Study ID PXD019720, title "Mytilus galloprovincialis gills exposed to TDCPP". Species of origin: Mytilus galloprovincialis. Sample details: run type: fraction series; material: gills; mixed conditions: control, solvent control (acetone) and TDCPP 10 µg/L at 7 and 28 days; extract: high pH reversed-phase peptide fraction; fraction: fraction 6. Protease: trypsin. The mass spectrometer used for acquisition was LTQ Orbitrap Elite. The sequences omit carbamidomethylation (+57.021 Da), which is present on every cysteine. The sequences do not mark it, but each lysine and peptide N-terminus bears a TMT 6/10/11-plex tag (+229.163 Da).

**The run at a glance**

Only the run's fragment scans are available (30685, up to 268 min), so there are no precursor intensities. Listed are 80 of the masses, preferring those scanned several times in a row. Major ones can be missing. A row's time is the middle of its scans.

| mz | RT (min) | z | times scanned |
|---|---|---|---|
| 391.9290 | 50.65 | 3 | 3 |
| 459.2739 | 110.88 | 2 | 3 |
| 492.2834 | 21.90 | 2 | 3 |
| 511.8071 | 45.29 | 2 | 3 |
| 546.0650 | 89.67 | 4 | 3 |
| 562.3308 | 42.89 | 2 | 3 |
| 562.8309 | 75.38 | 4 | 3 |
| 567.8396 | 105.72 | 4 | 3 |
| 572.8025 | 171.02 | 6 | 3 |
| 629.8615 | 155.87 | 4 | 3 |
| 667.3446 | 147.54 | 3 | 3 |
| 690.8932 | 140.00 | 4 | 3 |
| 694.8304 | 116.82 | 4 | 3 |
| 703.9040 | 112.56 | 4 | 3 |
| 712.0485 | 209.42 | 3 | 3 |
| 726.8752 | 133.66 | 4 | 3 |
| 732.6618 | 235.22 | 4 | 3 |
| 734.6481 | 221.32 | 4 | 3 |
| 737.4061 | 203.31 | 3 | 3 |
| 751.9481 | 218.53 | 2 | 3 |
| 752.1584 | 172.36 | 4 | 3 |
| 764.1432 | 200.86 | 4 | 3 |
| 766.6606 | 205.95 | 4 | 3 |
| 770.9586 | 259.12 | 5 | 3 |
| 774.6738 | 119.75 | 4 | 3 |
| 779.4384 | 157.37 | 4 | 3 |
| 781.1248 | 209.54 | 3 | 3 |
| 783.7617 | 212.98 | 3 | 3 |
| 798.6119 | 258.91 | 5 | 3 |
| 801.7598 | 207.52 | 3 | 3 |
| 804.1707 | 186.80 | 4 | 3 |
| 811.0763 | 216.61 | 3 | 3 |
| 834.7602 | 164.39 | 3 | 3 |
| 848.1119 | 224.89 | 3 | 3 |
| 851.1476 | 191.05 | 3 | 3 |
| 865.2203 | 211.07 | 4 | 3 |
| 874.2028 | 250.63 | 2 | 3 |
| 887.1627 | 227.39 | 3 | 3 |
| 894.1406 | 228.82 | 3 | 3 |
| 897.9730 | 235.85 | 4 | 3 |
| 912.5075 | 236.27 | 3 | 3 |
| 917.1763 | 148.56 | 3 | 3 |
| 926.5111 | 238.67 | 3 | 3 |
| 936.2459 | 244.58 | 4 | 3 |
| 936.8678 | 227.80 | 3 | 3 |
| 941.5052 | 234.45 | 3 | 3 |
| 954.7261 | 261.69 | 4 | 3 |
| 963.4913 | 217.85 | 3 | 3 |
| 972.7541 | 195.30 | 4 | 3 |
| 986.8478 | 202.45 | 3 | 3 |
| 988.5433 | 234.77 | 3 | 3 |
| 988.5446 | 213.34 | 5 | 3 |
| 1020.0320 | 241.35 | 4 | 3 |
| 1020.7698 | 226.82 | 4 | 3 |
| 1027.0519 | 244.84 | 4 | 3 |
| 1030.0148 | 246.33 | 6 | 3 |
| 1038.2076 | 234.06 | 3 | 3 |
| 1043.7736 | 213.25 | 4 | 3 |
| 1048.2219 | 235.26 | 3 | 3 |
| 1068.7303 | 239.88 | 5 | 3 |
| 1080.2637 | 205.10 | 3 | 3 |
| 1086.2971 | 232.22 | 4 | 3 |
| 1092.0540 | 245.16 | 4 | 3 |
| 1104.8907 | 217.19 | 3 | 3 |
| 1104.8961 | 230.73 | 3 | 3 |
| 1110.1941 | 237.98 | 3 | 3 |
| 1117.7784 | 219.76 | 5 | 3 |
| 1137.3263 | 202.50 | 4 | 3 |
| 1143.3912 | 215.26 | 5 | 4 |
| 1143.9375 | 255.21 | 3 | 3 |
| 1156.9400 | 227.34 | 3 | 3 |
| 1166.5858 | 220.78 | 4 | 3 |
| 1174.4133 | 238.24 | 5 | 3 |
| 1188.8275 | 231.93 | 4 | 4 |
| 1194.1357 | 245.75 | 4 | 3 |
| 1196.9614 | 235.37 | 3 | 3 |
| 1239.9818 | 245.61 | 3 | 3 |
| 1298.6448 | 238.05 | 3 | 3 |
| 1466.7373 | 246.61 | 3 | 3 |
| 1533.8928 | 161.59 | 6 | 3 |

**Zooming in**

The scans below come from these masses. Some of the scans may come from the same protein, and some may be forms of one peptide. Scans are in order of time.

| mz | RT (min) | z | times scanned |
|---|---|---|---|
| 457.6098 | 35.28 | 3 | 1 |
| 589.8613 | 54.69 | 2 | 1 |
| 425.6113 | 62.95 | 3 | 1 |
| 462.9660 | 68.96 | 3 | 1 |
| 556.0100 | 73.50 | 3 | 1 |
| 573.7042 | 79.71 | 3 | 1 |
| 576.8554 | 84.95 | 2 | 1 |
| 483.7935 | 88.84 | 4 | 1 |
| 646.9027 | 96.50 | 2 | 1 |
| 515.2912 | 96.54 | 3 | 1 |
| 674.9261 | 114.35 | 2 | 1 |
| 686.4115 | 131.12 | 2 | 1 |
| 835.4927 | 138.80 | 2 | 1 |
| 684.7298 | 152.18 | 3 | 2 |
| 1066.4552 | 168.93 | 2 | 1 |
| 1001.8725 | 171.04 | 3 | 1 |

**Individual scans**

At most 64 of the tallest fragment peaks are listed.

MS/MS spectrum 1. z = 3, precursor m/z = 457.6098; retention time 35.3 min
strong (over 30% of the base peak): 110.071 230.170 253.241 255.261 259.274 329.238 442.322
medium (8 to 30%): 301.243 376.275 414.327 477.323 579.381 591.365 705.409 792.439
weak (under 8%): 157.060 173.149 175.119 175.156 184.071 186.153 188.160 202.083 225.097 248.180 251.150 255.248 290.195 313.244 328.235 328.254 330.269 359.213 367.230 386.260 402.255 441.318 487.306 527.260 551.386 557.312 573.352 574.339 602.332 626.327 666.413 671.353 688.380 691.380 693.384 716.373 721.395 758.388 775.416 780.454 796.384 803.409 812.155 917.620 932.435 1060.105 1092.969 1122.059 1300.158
Candidate sequences:
  VLHSNNTK	99%
Peaks accounted for: b2 at 442.32, H immonium at 110.07, b1 at 329.24, cleaved tag at 230.17, y1 at 376.28, y2 at 477.32, y3 at 591.37, a1 at 301.24, y4 at 705.41, b3 at 579.38, y5 at 792.44, a2 at 414.33, y5-NH3 at 775.42, a3 at 551.39, y4-NH3 at 688.38, y3-NH3 at 574.34, b4 at 666.41, int. SN at 202.08, int. LH at 251.15, int. SN-H2O at 184.07, b5 at 780.45, b3++ at 290.20, y3-H2O at 573.35, int. HS at 225.10

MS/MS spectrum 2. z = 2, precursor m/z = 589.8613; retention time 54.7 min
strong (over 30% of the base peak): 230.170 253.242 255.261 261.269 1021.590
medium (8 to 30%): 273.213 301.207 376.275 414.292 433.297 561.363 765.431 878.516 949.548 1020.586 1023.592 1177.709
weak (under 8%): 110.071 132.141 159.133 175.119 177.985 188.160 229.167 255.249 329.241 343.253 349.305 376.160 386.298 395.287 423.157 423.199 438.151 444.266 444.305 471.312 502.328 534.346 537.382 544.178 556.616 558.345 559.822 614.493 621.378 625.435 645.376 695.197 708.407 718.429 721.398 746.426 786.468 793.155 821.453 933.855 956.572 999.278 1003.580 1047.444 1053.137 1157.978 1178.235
Candidate sequences:
  AIGSSTGK	99%
Peaks accounted for: cleaved tag at 230.17, y6 at 765.43, b1 at 301.21, y7 at 878.52, a1 at 273.21, b2 at 414.29, y1 at 376.28, y2 at 433.30, y4 at 621.38, b3 at 471.31, b4 at 558.35, a2 at 386.30, y3 at 534.35, b5 at 645.38, b6 at 746.43, y5 at 708.41, a6 at 718.43

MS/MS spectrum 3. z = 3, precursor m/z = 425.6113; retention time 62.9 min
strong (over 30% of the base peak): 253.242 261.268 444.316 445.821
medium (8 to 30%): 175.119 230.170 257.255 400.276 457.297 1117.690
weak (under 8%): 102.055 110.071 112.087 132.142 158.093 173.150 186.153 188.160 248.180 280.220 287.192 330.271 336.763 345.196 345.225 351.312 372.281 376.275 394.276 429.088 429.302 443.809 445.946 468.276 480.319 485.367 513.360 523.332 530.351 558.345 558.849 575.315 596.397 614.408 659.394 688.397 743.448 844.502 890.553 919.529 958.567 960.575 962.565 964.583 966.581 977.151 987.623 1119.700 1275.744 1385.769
Candidate sequences:
  KITEGLR	85%
  none of these	15%
Peaks accounted for: cleaved tag at 230.17, y1 at 175.12, b5 at 987.62, y6 at 688.40, y1-NH3 at 158.09, y3 at 345.23, E immonium at 102.06, y5 at 575.32, R-NH3 immonium at 112.09

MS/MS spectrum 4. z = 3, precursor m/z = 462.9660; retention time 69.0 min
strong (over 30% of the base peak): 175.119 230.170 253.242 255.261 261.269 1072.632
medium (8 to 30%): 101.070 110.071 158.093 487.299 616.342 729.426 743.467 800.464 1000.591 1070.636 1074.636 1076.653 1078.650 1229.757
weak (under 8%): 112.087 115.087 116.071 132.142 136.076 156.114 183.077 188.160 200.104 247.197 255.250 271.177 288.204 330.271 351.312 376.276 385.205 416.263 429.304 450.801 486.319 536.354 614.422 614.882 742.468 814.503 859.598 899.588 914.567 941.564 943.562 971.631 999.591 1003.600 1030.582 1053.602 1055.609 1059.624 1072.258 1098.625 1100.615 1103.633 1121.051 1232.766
Candidate sequences:
  KALEAQLR	99%
Peaks accounted for: cleaved tag at 230.17, y1 at 175.12, y7 at 800.46, y4 at 487.30, y5 at 616.34, y6 at 729.43, y1-NH3 at 158.09, Q immonium at 101.07, b5 at 971.63, y2-NH3 at 271.18, y2 at 288.20, R-NH3 immonium at 112.09, b4++ at 450.80, b5++ at 486.32, y3 at 416.26

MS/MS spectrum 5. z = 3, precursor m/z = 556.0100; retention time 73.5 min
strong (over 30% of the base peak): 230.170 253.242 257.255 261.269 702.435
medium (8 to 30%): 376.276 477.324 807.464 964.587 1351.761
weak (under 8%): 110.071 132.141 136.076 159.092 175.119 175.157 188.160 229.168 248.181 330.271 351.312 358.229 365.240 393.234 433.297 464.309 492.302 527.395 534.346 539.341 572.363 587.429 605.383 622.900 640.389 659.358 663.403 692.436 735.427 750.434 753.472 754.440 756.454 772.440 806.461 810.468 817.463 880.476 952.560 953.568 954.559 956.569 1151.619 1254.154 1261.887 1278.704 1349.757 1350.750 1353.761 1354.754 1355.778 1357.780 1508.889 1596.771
Candidate sequences:
  YVKDPATGK	99%
Peaks accounted for: cleaved tag at 230.17, y5 at 702.44, y1 at 376.28, b4 at 964.59, y3 at 534.35, b1 at 393.23, y2 at 433.30, y4 at 605.38, y6 at 817.46, Y immonium at 136.08, b2 at 492.30, a1 at 365.24, a2 at 464.31

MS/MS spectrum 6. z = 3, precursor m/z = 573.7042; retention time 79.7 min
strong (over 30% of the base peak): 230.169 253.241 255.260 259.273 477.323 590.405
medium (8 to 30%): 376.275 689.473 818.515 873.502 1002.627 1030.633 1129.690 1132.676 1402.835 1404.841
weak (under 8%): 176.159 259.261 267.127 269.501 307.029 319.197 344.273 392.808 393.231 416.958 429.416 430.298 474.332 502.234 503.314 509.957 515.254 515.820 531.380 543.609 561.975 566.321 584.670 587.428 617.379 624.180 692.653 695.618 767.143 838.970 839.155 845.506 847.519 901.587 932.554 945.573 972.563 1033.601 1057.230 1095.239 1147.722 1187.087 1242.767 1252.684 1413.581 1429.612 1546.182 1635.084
Candidate sequences:
  KVTNEVITK	99%
Peaks accounted for: y3 at 590.41, cleaved tag at 230.17, y2 at 477.32, b5 at 1030.63, y8 at 1132.68, y1 at 376.28, b6 at 1129.69, y4 at 689.47, a5 at 1002.63, y5 at 818.52, y7 at 1033.60, b4 at 901.59, y6 at 932.55, b1 at 587.43, b7 at 1242.77, b5++ at 515.82

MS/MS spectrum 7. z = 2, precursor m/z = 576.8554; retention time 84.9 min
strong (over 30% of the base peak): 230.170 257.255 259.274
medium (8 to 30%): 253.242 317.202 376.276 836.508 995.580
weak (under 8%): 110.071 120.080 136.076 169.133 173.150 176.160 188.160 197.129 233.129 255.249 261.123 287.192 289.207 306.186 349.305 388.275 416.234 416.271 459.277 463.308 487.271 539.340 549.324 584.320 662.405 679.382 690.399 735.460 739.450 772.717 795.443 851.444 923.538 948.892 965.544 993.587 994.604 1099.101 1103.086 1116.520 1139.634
Candidate sequences: unknown

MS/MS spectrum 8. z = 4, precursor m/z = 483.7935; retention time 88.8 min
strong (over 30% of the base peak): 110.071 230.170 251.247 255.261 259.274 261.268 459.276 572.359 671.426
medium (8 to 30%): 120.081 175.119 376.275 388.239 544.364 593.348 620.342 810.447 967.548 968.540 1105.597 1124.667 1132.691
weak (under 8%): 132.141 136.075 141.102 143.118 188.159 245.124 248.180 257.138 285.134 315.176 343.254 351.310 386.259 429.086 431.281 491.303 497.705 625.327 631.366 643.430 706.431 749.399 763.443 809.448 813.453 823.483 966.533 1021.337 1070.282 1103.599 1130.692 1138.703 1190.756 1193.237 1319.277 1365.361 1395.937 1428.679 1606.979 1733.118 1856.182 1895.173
Candidate sequences:
  GTALVHFKEDK	99%
Peaks accounted for: H immonium at 110.07, b4 at 572.36, b3 at 459.28, cleaved tag at 230.17, b5 at 671.43, y1 at 376.28, a4 at 544.36, y5 at 1124.67, y3 at 620.34, b2 at 388.24, F immonium at 120.08, a3 at 431.28, a5 at 643.43, y6++ at 631.37, y2 at 491.30, int. FKED at 749.40, y10++ at 823.48

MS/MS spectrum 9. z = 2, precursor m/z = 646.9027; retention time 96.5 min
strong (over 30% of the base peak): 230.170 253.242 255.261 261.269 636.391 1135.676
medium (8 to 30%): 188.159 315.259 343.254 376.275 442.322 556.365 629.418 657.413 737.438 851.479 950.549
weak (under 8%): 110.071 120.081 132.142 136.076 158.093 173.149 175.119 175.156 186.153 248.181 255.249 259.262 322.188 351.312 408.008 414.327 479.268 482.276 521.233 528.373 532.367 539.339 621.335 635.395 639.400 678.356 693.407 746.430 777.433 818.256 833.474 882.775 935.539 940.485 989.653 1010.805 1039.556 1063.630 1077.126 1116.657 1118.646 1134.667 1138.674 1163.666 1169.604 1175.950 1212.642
Candidate sequences:
  IVNTPYK	99%
Peaks accounted for: cleaved tag at 230.17, y3 at 636.39, a1 at 315.26, b1 at 343.25, y1 at 376.28, b3 at 556.37, y6 at 950.55, b4 at 657.41, y5 at 851.48, a4 at 629.42, b2 at 442.32, y4 at 737.44, y2 at 539.34, Y immonium at 136.08, b4-H2O at 639.40, y5-H2O at 833.47, a2 at 414.33, a3 at 528.37
Probable co-eluting peptide: AKNEVYVGPTTFR/3 at m/z 647.37, with y1 at 175.12, y2 at 322.19, y5 at 621.34, y6 at 678.36, y8 at 940.49, y9 at 1039.56

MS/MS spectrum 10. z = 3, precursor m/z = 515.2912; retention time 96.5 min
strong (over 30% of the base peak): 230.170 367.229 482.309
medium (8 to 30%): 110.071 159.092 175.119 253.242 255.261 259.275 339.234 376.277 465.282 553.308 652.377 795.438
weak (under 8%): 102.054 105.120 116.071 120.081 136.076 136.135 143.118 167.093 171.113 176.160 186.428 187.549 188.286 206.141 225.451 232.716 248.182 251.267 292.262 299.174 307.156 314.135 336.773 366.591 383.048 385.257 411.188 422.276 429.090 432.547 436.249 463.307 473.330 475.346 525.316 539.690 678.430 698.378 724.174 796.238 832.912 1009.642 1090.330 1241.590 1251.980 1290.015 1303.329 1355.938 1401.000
Candidate sequences:
  HWVPPTDPPLR	99%
Peaks accounted for: y4 at 482.31, b1 at 367.23, cleaved tag at 230.17, b2 at 553.31, W immonium at 159.09, b3 at 652.38, H immonium at 110.07, y4-NH3 at 465.28, a1 at 339.23, y7 at 795.44, y1 at 175.12, a2 at 525.32, int. PPTD at 411.19, int. PTD at 314.14, y3 at 385.26, y6 at 698.38, y5++ at 299.17

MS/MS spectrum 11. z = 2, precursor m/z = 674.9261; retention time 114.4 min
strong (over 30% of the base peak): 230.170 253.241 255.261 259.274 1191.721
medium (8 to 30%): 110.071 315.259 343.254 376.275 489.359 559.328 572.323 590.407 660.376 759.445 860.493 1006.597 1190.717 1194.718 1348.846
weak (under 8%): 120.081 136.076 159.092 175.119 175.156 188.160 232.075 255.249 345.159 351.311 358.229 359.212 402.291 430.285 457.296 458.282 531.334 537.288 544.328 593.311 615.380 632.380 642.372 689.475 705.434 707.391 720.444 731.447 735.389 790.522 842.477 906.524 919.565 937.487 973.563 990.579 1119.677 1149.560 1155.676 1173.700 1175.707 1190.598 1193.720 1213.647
Candidate sequences:
  LSETVTLK	99%
Peaks accounted for: cleaved tag at 230.17, y1 at 376.28, b5 at 759.45, b4 at 660.38, y7 at 1006.60, b6 at 860.49, y3 at 590.41, b3 at 559.33, b1 at 343.25, precursor at 1348.85, a1 at 315.26, y2 at 489.36, y5 at 790.52, b2 at 430.29, b6-H2O at 842.48, y4 at 689.48, a3 at 531.33, a5 at 731.45, a4 at 632.38, b4-H2O at 642.37, y6 at 919.57, a2 at 402.29

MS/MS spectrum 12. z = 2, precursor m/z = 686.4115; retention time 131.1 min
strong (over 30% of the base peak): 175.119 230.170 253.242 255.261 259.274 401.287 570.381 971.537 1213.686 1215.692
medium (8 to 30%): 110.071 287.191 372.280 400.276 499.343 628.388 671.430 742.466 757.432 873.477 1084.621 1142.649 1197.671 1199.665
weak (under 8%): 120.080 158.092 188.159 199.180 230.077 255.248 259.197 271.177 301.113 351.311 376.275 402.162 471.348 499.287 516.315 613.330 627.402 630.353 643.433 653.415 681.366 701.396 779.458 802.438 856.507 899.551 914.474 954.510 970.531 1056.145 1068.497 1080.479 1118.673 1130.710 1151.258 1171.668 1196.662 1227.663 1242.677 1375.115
Candidate sequences:
  GLVATANDLIR	99%
Peaks accounted for: b8 at 971.54, y3 at 401.29, y1 at 175.12, cleaved tag at 230.17, b4 at 570.38, b2 at 400.28, b5 at 671.43, b3 at 499.34, y8 at 873.48, a2 at 372.28, b1 at 287.19, b6 at 742.47, b9 at 1084.62, a3 at 471.35, y2-NH3 at 271.18, a1 at 259.20, y6 at 701.40, y7 at 802.44, int. ND at 230.08, int. AND at 301.11, y1-NH3 at 158.09, b5-H2O at 653.42, int. TAND at 402.16, y5 at 630.35, y4-NH3 at 499.29, b8-NH3 at 954.51, b7 at 856.51, y4 at 516.32, a5 at 643.43, y5-NH3 at 613.33

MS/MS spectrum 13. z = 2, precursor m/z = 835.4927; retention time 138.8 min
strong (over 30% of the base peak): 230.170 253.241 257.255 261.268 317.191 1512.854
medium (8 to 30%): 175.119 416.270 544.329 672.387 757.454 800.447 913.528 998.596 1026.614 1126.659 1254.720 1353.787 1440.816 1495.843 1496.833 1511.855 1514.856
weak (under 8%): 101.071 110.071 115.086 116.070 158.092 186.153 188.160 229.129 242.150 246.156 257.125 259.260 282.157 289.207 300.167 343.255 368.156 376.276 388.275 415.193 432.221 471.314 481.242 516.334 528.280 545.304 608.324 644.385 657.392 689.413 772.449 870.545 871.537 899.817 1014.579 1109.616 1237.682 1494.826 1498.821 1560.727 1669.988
Candidate sequences:
  SVQQQLLVLDAAR	99%
Peaks accounted for: y3 at 317.19, cleaved tag at 230.17, b10 at 1353.79, b5 at 800.45, b6 at 913.53, y11 at 1254.72, b7 at 1026.61, b3 at 544.33, y1 at 175.12, y10 at 1126.66, b4 at 672.39, y9 at 998.60, b2 at 416.27, y7 at 757.45, a2 at 388.28, a1 at 289.21, y8 at 870.55, precursor at 1669.99, y2-NH3 at 229.13, y5 at 545.30, y1-NH3 at 158.09, int. QQ at 257.13, y4 at 432.22, a5 at 772.45, Q immonium at 101.07, y4-NH3 at 415.19, y11-NH3 at 1237.68, int. QL at 242.15, y3-NH3 at 300.17, y5-NH3 at 528.28, a3 at 516.33, y2 at 246.16

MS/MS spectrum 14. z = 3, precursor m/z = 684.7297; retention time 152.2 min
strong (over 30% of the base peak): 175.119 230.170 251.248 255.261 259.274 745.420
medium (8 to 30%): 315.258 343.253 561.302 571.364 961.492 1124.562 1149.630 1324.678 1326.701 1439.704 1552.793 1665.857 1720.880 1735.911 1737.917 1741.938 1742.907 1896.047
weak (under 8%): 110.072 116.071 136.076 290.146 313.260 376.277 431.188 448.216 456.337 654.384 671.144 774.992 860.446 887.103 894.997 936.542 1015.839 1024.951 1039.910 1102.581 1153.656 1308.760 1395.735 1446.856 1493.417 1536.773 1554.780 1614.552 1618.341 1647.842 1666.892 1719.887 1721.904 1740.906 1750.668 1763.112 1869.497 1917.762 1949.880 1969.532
Candidate sequences:
  LLDKYTDAIIASDR	99%
Peaks accounted for: y7 at 745.42, cleaved tag at 230.17, y1 at 175.12, b3 at 571.36, y10 at 1124.56, b1 at 343.25, y9 at 961.49, a1 at 315.26, y5 at 561.30, b7++ at 654.38, y8 at 860.45, Y immonium at 136.08, y4 at 448.22, y4-NH3 at 431.19, b2 at 456.34, y2 at 290.15

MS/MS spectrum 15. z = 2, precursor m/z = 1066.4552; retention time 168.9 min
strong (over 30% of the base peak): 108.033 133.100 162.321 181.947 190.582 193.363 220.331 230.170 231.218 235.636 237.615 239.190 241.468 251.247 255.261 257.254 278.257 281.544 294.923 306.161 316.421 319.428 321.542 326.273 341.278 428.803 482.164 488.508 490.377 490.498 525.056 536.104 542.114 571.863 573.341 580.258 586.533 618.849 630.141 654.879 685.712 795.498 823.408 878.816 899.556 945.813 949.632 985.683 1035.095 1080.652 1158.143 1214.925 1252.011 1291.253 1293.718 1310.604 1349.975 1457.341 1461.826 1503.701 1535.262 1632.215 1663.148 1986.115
Candidate sequences: not identified

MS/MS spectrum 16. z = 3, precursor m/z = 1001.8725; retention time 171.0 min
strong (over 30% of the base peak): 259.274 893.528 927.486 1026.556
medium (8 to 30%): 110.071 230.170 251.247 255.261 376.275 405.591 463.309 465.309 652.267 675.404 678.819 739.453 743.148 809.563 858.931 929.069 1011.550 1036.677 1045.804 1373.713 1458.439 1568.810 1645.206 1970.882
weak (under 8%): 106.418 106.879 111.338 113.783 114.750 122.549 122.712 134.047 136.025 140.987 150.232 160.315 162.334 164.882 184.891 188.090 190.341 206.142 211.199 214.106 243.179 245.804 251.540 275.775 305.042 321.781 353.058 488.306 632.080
Candidate sequences:
  VAQFHDVPLLSNETGCLPGYISK	90%
Peaks accounted for: y6 at 893.53, b6 at 927.49, b7 at 1026.56, y2 at 463.31, cleaved tag at 230.17, b4 at 675.40, y4 at 739.45, H immonium at 110.07, y1 at 376.28

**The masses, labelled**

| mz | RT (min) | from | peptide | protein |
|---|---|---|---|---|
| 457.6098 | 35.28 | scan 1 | VLHSNNTK | Uncharacterized protein (A0A8B6FD06) |
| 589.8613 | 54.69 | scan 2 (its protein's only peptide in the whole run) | AIGSSTGK | VWFA domain-containing protein (A0A8B6GUU2) (rests on one peptide) |
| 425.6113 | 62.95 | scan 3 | KITEGLR | Sphingosine-1-phosphate lyase 1 (A0A8B6EIK1) |
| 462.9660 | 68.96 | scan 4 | KALEAQLR | Uncharacterized protein (A0A8B6CXQ1) |
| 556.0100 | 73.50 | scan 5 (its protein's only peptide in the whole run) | YVKDPATGK | Uncharacterized protein (A0A8B6CJ23) (rests on one peptide) |
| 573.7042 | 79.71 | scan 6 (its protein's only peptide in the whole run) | KVTNEVITK | Large ribosomal subunit protein eL31 (A0A8B6G8H6) (rests on one peptide) |
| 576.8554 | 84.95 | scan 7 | not assigned | - |
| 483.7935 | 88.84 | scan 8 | GTALVHFKEDK | 3-methylcrotonyl-CoA carboxylase alpha subunit (A0A8B6HQN1) |
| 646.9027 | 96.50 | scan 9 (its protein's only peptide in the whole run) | IVNTPYK | Transmembrane 9 superfamily member (A0A8B6BSY8) (rests on one peptide) |
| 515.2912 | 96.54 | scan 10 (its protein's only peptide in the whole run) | HWVPPTDPPLR | Uncharacterized protein (A0A8B6GI71) (rests on one peptide) |
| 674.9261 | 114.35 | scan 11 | LSETVTLK | Uncharacterized protein (A0A8B6CXQ1) |
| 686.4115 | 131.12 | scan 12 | GLVATANDLIR | Uncharacterized protein (A0A8B6FD06) |
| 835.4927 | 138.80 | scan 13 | SVQQQLLVLDAAR | Uncharacterized protein (A0A8B6CXQ1) |
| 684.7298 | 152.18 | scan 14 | LLDKYTDAIIASDR | Uncharacterized protein (A0A8B6FD06) |
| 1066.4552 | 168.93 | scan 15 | not assigned | - |
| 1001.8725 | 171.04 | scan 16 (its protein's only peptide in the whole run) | VAQFHDVPLLSNETGCLPGYISK | LRP2-binding protein (A0A8B6E4L5) (rests on one peptide) |

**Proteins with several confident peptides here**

- Scans 1, 12 and 14: 3 peptides of Uncharacterized protein (MGAL_10B005399, A0A8B6FD06). These scans cover residues 82-89, 376-386 and 487-500 of its 596 residues.
- Scans 4, 11 and 13: 3 peptides of Uncharacterized protein (MGAL_10B001404, A0A8B6CXQ1). These scans cover residues 28-48 and 164-171 of its 302 residues.